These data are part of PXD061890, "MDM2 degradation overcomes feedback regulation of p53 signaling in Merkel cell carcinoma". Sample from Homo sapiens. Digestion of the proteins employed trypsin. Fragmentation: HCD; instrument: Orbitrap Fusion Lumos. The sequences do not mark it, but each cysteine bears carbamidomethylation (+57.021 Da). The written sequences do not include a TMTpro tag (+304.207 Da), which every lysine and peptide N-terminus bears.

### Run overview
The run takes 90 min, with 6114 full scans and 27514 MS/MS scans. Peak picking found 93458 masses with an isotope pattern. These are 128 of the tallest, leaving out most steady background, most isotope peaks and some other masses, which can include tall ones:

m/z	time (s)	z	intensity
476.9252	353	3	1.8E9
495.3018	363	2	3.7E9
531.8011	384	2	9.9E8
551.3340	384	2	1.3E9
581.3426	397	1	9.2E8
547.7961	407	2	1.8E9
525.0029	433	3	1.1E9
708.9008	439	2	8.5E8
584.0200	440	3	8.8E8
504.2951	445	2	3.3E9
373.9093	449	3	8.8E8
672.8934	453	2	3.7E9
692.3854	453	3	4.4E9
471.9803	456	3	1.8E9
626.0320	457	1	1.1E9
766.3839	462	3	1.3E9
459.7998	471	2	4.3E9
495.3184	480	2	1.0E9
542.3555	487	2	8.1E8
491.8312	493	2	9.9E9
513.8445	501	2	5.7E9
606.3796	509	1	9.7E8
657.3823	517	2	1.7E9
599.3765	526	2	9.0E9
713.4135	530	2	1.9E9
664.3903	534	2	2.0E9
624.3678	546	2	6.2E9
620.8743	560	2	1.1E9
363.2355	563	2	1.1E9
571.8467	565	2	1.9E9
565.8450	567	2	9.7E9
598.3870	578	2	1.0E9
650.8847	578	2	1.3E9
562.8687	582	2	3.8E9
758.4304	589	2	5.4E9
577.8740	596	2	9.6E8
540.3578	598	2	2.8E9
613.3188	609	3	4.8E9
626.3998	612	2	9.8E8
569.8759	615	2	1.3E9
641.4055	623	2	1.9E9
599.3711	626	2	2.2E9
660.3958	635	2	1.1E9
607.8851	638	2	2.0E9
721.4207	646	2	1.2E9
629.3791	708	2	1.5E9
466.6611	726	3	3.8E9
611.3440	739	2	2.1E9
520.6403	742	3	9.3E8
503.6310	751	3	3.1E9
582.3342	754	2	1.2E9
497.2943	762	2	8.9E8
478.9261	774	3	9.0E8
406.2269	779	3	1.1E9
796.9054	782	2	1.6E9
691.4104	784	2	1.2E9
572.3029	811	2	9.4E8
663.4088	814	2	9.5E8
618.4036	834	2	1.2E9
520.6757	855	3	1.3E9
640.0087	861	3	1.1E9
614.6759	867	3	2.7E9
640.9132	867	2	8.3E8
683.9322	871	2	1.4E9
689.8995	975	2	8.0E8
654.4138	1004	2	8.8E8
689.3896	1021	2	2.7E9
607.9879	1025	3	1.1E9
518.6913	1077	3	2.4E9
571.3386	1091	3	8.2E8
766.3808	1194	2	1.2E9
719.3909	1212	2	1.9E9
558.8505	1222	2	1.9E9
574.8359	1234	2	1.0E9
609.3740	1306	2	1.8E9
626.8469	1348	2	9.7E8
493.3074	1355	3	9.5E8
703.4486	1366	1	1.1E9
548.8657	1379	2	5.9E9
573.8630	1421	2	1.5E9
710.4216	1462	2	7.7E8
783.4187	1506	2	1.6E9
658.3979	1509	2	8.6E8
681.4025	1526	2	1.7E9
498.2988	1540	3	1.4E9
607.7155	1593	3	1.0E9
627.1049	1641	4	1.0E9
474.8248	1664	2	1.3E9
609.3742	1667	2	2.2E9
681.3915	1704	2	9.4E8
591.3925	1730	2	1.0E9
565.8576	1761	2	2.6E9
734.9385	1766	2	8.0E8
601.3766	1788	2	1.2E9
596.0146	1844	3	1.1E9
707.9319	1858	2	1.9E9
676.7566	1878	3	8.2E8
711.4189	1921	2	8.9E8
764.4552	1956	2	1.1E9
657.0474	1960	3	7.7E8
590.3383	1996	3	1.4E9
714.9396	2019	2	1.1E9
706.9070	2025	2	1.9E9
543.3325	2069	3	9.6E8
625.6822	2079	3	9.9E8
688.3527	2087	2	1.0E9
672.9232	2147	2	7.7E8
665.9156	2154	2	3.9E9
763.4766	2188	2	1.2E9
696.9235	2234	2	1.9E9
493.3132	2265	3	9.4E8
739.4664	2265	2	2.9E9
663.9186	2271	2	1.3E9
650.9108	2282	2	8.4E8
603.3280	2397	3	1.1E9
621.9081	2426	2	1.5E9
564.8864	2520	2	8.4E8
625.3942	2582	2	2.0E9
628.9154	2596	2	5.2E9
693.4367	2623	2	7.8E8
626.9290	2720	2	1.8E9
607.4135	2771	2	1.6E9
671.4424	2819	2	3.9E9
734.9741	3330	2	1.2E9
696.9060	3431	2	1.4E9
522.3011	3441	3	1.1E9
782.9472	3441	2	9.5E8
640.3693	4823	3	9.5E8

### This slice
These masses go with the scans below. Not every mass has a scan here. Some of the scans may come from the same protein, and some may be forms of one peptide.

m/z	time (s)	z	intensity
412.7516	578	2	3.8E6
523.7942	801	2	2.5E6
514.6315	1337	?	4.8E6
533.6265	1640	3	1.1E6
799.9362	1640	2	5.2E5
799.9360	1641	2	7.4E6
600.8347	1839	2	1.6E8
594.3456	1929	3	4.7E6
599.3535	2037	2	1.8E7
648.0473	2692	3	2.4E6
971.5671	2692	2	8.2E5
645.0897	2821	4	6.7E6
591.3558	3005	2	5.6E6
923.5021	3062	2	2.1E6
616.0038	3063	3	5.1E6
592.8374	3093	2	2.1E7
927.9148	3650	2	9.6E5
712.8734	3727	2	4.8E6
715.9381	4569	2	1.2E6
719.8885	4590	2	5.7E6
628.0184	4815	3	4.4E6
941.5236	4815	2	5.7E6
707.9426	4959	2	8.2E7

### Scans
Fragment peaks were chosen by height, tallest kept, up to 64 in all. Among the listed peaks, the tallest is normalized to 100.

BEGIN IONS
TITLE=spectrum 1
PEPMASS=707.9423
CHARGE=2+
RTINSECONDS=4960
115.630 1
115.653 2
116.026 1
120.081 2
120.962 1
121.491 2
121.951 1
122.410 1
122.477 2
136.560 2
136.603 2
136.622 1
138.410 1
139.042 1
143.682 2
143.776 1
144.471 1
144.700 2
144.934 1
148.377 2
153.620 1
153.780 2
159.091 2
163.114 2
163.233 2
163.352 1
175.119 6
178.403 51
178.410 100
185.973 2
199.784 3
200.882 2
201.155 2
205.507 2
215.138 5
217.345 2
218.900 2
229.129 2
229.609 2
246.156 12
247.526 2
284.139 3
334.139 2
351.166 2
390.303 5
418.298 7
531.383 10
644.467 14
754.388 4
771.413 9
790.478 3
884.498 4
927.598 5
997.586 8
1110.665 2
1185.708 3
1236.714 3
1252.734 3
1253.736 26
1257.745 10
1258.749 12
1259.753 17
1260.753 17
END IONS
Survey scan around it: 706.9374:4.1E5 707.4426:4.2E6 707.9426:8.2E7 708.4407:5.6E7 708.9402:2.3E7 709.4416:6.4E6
Annotation: imm W (159.091), y1 (175.119), y2-NH3 (229.129), y2 (246.156), a1 (390.303), b1 (418.298), b2 (531.383), b3 (644.467), y6-NH3 (754.388), y6 (771.413), y7 (884.498), b5 (927.598), y8 (997.586)
Peptide: LLLPWLEAR (prob. 99%)

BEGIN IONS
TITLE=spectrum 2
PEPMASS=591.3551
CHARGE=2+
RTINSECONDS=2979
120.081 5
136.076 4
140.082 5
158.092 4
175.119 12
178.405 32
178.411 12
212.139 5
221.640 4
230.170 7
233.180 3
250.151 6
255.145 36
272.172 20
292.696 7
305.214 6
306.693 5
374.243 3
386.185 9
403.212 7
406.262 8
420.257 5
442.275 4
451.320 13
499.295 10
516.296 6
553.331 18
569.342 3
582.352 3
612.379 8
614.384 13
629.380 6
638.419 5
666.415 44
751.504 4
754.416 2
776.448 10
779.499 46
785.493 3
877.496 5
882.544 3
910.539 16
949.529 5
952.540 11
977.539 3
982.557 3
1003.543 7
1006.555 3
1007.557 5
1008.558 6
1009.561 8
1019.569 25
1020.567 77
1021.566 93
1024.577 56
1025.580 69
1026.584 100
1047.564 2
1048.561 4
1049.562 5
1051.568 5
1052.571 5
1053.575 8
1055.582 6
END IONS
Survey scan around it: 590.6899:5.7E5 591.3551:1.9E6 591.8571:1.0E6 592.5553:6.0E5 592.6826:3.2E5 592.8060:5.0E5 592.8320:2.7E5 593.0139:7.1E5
Annotation: imm F (120.081), y1-NH3 (158.092), y1 (175.119), y2-NH3 (255.145), y2 (272.172), whole tag (305.214), int. FLL (374.243), y3-NH3 (386.185), y3 (403.212), b1 (406.262), y4 (516.296), b2 (553.331), parent-H2O++ (582.352), y5 (629.380), a3 (638.419), b3 (666.415), a4 (751.504), y6 (776.448), b4 (779.499), a5 (882.544), b5 (910.539)
Peptide: TFLLMPR (prob. 99%)

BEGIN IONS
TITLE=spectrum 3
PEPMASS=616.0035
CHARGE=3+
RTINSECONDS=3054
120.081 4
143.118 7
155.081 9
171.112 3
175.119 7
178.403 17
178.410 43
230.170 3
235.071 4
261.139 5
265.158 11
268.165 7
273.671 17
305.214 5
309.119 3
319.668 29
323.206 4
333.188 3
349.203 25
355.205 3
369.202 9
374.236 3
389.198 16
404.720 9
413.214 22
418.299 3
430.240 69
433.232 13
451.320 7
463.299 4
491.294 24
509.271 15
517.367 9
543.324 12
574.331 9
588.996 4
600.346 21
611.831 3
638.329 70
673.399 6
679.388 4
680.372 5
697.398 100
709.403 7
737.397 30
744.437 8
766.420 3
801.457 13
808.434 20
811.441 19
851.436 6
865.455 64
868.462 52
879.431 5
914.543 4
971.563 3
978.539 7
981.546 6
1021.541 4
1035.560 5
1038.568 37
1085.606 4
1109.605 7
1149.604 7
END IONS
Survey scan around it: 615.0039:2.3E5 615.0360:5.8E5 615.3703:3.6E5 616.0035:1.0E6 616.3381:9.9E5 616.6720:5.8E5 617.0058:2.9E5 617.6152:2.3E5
Annotation: int. VA-CO (143.118), int. PG (155.081), int. VA (171.112), y1 (175.119), int. PGL (268.165), whole tag (305.214), y3 (333.188), y7++ (349.203), y4-NH3 (413.214), y4 (430.240), a1 (463.299), b1 (491.294), y5 (543.324), b2-CH4SO (574.331), y6 (600.346), b2 (638.329), b3-CH4SO (673.399), y7-H2O (679.388), y7-NH3 (680.372), y7 (697.398), a3 (709.403), b3 (737.397), b4-CH4SO (744.437), b5-CH4SO (801.457), b4 (808.434), y8 (811.441), y9-NH3 (851.436), b5 (865.455), y9 (868.462), b6-CH4SO (914.543), b7-CH4SO (971.563), b6 (978.539), y10 (981.546), y11-NH3 (1021.541), b7 (1035.560), y11 (1038.568), b8-CH4SO (1085.606), y12 (1109.605), b8 (1149.604)
Peptide: WM(+15.99)VAGLGNPGLPGTR (prob. 99%)

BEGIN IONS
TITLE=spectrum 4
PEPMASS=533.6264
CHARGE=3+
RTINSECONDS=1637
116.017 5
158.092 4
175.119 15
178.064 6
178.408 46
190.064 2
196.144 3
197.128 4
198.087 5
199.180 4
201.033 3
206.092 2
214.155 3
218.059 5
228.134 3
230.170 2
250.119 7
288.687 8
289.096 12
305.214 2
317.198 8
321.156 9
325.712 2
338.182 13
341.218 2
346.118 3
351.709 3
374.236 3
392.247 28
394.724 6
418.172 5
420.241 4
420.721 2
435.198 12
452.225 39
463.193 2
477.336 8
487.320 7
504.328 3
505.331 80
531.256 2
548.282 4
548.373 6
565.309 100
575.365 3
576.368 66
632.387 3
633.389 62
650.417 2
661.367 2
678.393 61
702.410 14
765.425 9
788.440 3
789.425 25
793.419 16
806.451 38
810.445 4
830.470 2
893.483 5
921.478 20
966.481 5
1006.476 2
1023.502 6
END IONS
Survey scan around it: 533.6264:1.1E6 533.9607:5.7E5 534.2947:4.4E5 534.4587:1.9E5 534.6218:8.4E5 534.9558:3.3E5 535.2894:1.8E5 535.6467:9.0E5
Annotation: y1-NH3 (158.092), y1 (175.119), int. GC-CO (190.064), int. GC (218.059), int. IN (228.134), int. CQ (289.096), whole tag (305.214), y2-NH3 (321.156), y2 (338.182), int. IIN (341.218), int. GCQ (346.118), b1 (392.247), y3-NH3 (435.198), y3 (452.225), a2 (477.336), b2-H2O (487.320), b2 (505.331), y4-NH3 (548.282), a3 (548.373), y4 (565.309), b3 (576.368), b4 (633.389), y5-NH3 (661.367), y5 (678.393), a5 (765.425), y6-NH3 (789.425), b5 (793.419), y6 (806.451), a6 (893.483), b6 (921.478), y7 (966.481), y8-NH3 (1006.476), y8 (1023.502)
Peptide: SLAGCQIINYR (prob. 99%)

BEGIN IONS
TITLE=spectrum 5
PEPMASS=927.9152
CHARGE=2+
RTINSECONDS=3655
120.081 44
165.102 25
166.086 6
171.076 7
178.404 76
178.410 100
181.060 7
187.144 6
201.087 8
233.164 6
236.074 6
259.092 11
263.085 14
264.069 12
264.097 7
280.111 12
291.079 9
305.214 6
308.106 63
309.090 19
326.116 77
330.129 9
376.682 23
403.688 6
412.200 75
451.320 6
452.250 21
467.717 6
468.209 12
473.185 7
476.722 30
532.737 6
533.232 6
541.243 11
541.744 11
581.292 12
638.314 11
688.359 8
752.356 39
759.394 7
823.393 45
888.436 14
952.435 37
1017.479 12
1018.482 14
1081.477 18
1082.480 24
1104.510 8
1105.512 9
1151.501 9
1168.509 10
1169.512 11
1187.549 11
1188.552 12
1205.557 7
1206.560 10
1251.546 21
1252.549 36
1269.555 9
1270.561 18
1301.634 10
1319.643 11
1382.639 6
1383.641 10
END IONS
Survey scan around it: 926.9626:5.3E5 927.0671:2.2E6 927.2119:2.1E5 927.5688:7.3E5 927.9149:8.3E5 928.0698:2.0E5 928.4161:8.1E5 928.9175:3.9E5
Annotation: imm F (120.081), y1 (166.086), whole tag (305.214), y2-H2O (308.106), y2 (326.116), int. AEE (330.129), b1 (452.250), y3 (473.185), b2 (581.292), b3 (638.314), b4-CH4SO (688.359), b4 (752.356), b5-CH4SO (759.394), b5 (823.393), b6-CH4SO (888.436), b6 (952.435), b7-CH4SO (1017.479), b7-CH4SO isotope (1018.482), b7 (1081.477), b8-CH4SO (1104.510), b8-CH4SO isotope (1105.512), b8 (1168.509), b8 isotope (1169.512), b9-CH4SO (1205.557), b9-H2O (1251.546), b9 (1269.555), b10 (1382.639)
Peptide: M(+15.99)EGNAEESTLFCF (prob. 99%)

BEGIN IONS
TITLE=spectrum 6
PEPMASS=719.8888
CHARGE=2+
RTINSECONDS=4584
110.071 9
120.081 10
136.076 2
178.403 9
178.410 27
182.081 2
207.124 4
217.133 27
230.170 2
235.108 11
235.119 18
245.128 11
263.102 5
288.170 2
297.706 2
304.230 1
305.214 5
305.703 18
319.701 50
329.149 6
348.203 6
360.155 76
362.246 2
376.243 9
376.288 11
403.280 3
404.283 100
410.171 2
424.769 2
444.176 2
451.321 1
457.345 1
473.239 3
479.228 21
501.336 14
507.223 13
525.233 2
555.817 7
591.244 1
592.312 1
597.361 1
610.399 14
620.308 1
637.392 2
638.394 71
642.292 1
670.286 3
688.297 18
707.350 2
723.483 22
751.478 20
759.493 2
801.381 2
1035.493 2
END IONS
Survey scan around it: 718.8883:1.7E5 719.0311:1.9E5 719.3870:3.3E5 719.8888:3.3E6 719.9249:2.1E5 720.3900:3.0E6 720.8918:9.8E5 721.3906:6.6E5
Annotation: no assignments
Peptide: no reliable match

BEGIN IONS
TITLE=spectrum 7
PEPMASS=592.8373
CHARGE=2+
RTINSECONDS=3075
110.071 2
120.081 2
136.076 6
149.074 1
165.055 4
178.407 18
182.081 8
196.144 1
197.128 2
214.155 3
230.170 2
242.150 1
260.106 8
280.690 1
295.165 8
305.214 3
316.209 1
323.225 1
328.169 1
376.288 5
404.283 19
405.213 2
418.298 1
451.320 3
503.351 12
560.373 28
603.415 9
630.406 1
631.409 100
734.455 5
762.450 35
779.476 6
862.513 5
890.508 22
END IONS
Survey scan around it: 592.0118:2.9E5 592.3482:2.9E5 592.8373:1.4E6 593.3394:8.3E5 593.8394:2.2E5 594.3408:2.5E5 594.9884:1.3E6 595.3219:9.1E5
Annotation: imm Y (136.076), y1 (182.081), int. QL-CO (214.155), int. QL (242.150), int. MQ (260.106), y2 (295.165), whole tag (305.214), a1 (376.288), b1 (404.283), y3-H2O (405.213), b2 (503.351), b3 (560.373), a4 (603.415), b4 (631.409), a5 (734.455), b5 (762.450), a6 (862.513), b6 (890.508)
Peptide: VVGAMQLY (prob. 99%)

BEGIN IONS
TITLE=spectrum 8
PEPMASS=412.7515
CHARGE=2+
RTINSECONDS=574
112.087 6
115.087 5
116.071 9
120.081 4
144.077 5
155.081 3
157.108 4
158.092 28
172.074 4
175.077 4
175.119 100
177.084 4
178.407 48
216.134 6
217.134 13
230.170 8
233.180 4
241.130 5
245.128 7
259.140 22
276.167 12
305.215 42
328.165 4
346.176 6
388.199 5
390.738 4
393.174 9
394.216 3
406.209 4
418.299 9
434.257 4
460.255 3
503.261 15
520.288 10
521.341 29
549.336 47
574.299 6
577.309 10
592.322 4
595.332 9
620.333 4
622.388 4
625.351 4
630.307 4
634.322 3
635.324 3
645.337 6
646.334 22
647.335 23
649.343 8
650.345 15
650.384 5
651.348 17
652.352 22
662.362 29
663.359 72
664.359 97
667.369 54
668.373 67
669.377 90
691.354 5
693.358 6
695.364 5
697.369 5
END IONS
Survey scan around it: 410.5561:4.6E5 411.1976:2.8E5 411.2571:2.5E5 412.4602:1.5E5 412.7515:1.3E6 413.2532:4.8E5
Annotation: no assignments
Peptide: unknown

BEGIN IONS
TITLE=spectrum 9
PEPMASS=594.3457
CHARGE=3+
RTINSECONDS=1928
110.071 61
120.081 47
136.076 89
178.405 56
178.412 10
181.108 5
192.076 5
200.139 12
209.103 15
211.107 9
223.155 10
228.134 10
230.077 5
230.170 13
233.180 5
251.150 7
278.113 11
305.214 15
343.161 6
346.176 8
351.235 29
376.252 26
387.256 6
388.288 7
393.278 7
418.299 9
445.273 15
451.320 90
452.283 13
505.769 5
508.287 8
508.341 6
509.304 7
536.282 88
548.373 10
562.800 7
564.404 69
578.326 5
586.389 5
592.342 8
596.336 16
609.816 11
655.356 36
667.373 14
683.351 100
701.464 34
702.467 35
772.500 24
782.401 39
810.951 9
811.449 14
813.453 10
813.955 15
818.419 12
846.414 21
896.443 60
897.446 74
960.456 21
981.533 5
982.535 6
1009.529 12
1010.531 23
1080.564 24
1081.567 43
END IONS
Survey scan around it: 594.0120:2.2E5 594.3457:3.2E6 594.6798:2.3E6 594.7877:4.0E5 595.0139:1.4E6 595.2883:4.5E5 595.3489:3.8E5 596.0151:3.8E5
Annotation: imm H (110.071), imm F (120.081), whole tag (305.214), int. DNI (343.161), y3++ (351.235), y1 (451.320), b1 (452.283), b2 (509.304), y2 (564.404), b3-H2O (578.326), b3 (596.336), b4 (667.373), y3 (701.464), y4 (772.500), b5 (782.401), b6 (896.443), a7 (981.533), a7 isotope (982.535), b7 (1009.529), b8 (1080.564)
Peptide: FGSADNIAHLK (prob. 99%)

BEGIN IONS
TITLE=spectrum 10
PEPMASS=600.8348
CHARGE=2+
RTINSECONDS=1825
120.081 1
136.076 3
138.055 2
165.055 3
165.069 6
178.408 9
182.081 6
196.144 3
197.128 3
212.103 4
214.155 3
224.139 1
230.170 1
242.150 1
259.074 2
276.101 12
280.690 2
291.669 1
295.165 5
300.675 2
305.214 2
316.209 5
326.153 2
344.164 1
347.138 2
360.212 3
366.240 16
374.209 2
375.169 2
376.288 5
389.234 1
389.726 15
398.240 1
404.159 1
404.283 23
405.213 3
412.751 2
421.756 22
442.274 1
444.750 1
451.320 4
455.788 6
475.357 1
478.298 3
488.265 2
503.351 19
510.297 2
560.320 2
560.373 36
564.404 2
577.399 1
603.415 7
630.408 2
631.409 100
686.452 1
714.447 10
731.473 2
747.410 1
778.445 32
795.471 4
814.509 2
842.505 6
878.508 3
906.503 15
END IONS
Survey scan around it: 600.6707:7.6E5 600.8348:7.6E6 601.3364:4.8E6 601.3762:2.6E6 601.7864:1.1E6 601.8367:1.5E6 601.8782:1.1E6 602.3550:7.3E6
Against scan 7, this peptide measures about 15.99 Da heavier. Recurring here: scan 7's b1, b2, b3, b4, y1 and y2. Moved by the same mass: scan 7's b5 to 778.445, b6 to 906.503.
Annotation: imm Y (136.076), y1 (182.081), int. QL-CO (214.155), int. QL (242.150), int. M(+15.99)Q (276.101), y2 (295.165), whole tag (305.214), int. AM(+15.99)Q (347.138), int. VGAM(+15.99) (375.169), a1 (376.288), int. GAM(+15.99)Q (404.159), b1 (404.283), y3-H2O (405.213), a2 (475.357), b2 (503.351), b3 (560.373), a4 (603.415), b4 (631.409), b5-CH4SO (714.447), b5 (778.445), b6-CH4SO (842.505), a6 (878.508), b6 (906.503)
Peptide: VVGAM(+15.99)QLY (prob. 99%)

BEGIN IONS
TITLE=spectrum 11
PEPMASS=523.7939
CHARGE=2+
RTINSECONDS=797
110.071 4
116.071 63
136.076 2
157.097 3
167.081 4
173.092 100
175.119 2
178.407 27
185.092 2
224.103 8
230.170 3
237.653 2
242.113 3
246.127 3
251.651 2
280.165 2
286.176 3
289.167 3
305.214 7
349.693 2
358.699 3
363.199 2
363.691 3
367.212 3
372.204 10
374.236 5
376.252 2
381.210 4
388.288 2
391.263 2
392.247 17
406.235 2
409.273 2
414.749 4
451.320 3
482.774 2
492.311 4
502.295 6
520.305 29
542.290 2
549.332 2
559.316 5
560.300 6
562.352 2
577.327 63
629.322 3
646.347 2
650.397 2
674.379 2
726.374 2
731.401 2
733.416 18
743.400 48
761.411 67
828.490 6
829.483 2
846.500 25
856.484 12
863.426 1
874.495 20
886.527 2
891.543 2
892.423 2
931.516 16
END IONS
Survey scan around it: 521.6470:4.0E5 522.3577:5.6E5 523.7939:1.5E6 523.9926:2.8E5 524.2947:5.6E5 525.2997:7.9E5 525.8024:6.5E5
Annotation: y1 (116.071), int. PS-CO (157.097), int. PS-H2O (167.081), y2 (173.092), int. PS (185.092), int. GPS-H2O (224.103), int. GPS (242.113), y3 (286.176), whole tag (305.214), b1 (392.247), a2 (492.311), b2-H2O (502.295), b2 (520.305), a3 (549.332), b3-H2O (559.316), b3-NH3 (560.300), b3 (577.327), b4 (674.379), a5 (733.416), b5-H2O (743.400), b5 (761.411), a6 (846.500), b6-H2O (856.484), b6 (874.495), b7 (931.516)
Peptide: SQGPSLGP (prob. 99%)

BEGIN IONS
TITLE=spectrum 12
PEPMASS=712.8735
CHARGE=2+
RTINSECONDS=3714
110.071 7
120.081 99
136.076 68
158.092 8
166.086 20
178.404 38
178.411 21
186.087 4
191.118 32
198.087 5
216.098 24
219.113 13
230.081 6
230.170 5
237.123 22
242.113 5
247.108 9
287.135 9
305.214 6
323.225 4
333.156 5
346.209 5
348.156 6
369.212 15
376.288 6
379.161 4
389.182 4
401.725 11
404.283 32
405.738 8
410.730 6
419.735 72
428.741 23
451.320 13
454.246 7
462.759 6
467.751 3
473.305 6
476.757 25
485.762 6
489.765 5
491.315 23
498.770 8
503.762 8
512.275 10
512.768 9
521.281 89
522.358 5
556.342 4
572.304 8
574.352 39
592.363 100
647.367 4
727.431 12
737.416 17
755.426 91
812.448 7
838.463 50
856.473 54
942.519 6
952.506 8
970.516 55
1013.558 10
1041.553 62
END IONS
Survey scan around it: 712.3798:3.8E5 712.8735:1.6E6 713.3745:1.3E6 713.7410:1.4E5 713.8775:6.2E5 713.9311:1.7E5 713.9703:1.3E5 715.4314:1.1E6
Annotation: imm F (120.081), imm Y (136.076), int. NA-CO (158.092), y1 (166.086), int. NA (186.087), int. TN-H2O (198.087), int. TN (216.098), y2-H2O (219.113), y2 (237.123), int. TNA (287.135), whole tag (305.214), int. NAF (333.156), a1 (376.288), int. YTN (379.161), b1 (404.283), b2-H2O (473.305), b2 (491.315), b3-H2O (574.352), b3 (592.363), a4 (727.431), b4-H2O (737.416), b4 (755.426), b5-H2O (838.463), b5 (856.473), a6 (942.519), b6-H2O (952.506), b6 (970.516), a7 (1013.558), b7 (1041.553)
Peptide: VSTYTNAFAF (prob. 99%)

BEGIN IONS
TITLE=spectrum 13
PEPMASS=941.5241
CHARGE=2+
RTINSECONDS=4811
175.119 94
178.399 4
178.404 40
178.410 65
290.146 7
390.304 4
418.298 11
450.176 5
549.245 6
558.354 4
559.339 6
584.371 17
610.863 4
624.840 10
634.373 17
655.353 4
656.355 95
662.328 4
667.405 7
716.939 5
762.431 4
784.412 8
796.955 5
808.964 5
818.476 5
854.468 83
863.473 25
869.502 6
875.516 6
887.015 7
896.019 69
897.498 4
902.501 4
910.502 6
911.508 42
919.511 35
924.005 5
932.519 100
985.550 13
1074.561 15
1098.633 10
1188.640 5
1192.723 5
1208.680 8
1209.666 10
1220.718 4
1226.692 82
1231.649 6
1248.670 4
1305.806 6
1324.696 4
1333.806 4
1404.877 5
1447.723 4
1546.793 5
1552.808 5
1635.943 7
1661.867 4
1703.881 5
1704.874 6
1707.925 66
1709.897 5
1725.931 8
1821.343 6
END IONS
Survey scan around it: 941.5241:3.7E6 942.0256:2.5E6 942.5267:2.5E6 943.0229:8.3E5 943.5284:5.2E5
Annotation: y1 (175.119), y2 (290.146), a1 (390.304), b1 (418.298), y3 (450.176), y4 (549.245), b3 (656.355), y5 (662.328), b4 (784.412), a5 (869.502), b5 (897.498), parent-H2O++ (932.519), y8 (985.550), y9 (1098.633), a8 (1192.723), y10-H2O (1208.680), y10-NH3 (1209.666), b8 (1220.718), y10 (1226.692), a9 (1305.806), b9 (1333.806), y12-NH3 (1447.723), b12 (1707.925)
Peptide: LTDQLPLIIVCDR plus a sodium ion in place of a proton (+21.982 Da), site not determined (prob. 90%)

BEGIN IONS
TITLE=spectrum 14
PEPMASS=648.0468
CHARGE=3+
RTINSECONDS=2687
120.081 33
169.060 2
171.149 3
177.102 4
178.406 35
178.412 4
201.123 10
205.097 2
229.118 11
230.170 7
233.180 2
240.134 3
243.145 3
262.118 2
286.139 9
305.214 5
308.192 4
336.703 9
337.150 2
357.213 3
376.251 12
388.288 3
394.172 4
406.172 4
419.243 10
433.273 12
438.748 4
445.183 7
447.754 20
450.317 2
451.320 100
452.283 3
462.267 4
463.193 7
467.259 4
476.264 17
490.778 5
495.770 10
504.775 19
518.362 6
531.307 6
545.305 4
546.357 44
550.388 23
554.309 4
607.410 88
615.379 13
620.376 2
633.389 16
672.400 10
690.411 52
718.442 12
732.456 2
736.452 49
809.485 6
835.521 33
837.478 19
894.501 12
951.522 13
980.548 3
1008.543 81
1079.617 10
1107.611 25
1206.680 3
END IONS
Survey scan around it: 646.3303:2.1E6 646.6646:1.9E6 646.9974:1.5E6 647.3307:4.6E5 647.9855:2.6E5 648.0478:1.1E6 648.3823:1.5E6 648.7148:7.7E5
Annotation: imm F (120.081), int. GF-CO (177.102), int. IS (201.123), int. GF (205.097), int. VE (229.118), int. GFG (262.118), int. VEG (286.139), whole tag (305.214), b1 (376.251), b2 (433.273), y1 (451.320), a3 (518.362), b3 (546.357), y2 (550.388), y3 (607.410), b4-H2O (615.379), b4 (633.389), b5-H2O (672.400), b5 (690.411), y4-H2O (718.442), y4 (736.452), a6 (809.485), y5 (835.521), b6 (837.478), b7 (894.501), b8 (951.522), a9 (980.548), b9 (1008.543), a10 (1079.617), b10 (1107.611), b11 (1206.680)
Peptide: AGISGFGGGVVEGVK (prob. 99%)

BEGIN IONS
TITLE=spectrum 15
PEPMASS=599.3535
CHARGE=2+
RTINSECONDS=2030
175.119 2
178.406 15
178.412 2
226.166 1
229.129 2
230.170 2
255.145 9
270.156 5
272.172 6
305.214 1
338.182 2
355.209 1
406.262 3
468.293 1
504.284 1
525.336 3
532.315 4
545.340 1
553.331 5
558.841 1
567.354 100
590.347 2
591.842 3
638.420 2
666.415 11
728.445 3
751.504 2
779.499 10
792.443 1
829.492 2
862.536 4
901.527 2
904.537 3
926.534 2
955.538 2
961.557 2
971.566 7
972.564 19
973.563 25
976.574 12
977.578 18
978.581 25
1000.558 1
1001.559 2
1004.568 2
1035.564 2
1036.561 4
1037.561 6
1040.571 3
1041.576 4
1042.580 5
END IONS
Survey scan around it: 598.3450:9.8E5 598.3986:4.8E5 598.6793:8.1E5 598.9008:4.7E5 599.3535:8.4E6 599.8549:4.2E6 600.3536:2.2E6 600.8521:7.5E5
Against scan 2, this peptide measures about 16.00 Da heavier. Shared peaks include that scan's b1, b2, b3, b4, y1 and y2. Moved by the same mass: scan 2's b5 to 926.534, y6 to 792.443.
Annotation: y1 (175.119), y2-NH3 (255.145), y2 (272.172), whole tag (305.214), y3-CH4SO (355.209), b1 (406.262), y4-CH4SO (468.293), a2 (525.336), b2 (553.331), parent-CH4SO++ (567.354), parent-H2O++ (590.347), a3 (638.420), b3 (666.415), y6-CH4SO (728.445), a4 (751.504), b4 (779.499), y6 (792.443), b5-CH4SO (862.536), b5 (926.534)
Peptide: TFLLM(+15.99)PR (prob. 99%)

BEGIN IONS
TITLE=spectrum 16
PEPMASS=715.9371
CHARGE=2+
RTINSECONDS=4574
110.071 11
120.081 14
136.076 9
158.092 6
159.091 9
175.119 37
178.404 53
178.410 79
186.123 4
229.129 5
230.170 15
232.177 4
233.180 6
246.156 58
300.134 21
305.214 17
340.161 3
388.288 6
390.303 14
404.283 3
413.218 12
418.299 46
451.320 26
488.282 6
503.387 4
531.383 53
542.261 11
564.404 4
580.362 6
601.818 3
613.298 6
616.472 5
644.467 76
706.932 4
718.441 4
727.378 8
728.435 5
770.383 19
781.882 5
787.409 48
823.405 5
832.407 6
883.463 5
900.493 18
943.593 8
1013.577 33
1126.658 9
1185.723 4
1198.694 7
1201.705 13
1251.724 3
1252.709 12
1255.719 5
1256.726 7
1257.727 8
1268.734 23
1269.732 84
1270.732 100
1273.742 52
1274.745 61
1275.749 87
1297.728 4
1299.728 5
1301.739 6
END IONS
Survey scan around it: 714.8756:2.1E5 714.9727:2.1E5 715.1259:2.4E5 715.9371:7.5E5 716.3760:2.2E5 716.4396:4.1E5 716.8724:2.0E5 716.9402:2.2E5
Relative to scan 1, the neutral mass is about 15.99 Da heavier. Shared peaks include scan 1's b1, b2, b3, y1 and y2. Moved by the same mass: that scan's b5 to 943.593, y6 to 787.409, y7 to 900.493, y8 to 1013.577.
Annotation: y1-NH3 (158.092), imm W (159.091), y1 (175.119), y2-NH3 (229.129), y2 (246.156), whole tag (305.214), a1 (390.303), int. LPW(+15.99) (413.218), b1 (418.299), y4 (488.282), a2 (503.387), b2 (531.383), int. PW(+15.99)LE (542.261), int. PW(+15.99)LEA (613.298), a3 (616.472), b3 (644.467), parent-H2O++ (706.932), y6-NH3 (770.383), y6 (787.409), y7-NH3 (883.463), y7 (900.493), b5 (943.593), y8 (1013.577), b7 (1185.723)
Peptide: LLLPW(+15.99)LEAR (prob. 60%); alternatively LLLP(+15.99)WLEAR (prob. 10%)
The doubt is over which residue is modified.

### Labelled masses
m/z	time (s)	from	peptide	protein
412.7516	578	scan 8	unknown	-
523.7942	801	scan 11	SQGPSLGP	PTRH1
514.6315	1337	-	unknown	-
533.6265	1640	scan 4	SLAGCQIINYR	CLTC
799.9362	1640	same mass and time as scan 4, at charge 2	SLAGCQIINYR	CLTC
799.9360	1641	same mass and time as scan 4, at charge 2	SLAGCQIINYR	CLTC
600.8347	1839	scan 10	VVGAM(+15.99)QLY	CLTC (or a close relative)
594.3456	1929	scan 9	FGSADNIAHLK	TMCC2 (or a close relative)
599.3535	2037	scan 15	TFLLM(+15.99)PR	SLC43A3
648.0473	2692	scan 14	AGISGFGGGVVEGVK	TMCC2
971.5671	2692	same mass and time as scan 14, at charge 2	AGISGFGGGVVEGVK	TMCC2
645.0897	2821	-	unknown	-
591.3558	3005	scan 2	TFLLMPR	SLC43A3
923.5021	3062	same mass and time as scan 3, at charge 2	WM(+15.99)VAGLGNPGLPGTR	PTRH1
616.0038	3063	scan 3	WM(+15.99)VAGLGNPGLPGTR	PTRH1
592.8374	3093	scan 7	VVGAMQLY	CLTC (or a close relative)
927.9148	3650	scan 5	M(+15.99)EGNAEESTLFCF	CLTC
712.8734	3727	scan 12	VSTYTNAFAF	SLC43A3
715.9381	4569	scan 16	LLLPW(+15.99)LEAR (uncertain)	CLTC, if the peptide is right
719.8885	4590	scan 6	unknown	-
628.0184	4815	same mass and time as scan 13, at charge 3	LTDQLPLIIVCDR, carrying a sodium ion in place of a proton (+21.982 Da) at an undetermined site	CLTC (or a close relative)
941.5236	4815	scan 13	LTDQLPLIIVCDR plus a sodium ion in place of a proton (+21.982 Da), site not determined	CLTC (or a close relative)
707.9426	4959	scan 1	LLLPWLEAR	CLTC

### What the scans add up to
- Scans 1, 4, 5, 7, 10 and 13: 5 peptides of Clathrin heavy chain 1 (CLTC, Q00610). These scans cover residues 147-157, 177-184, 206-218, 768-780 and 857-865 of its 1675 residues. 2 of the peptides could also come from a close relative. Scan 16 may belong here too.
- Scans 2, 12 and 15: 2 peptides of Equilibrative nucleobase transporter 1 (SLC43A3, Q8NBI5). These scans cover residues 204-210 and 315-324 of its 491 residues.
- Scans 3 and 11: 2 peptides of Peptidyl-tRNA hydrolase (PTRH1, Q86Y79). These scans cover residues 31-45 and 207-214 of its 214 residues.
- Scans 9 and 14: 2 peptides of Transmembrane and coiled-coil domains protein 2 (TMCC2, O75069). These scans cover residues 393-407 and 436-446 of its 709 residues. 1 of the peptides could also come from a close relative.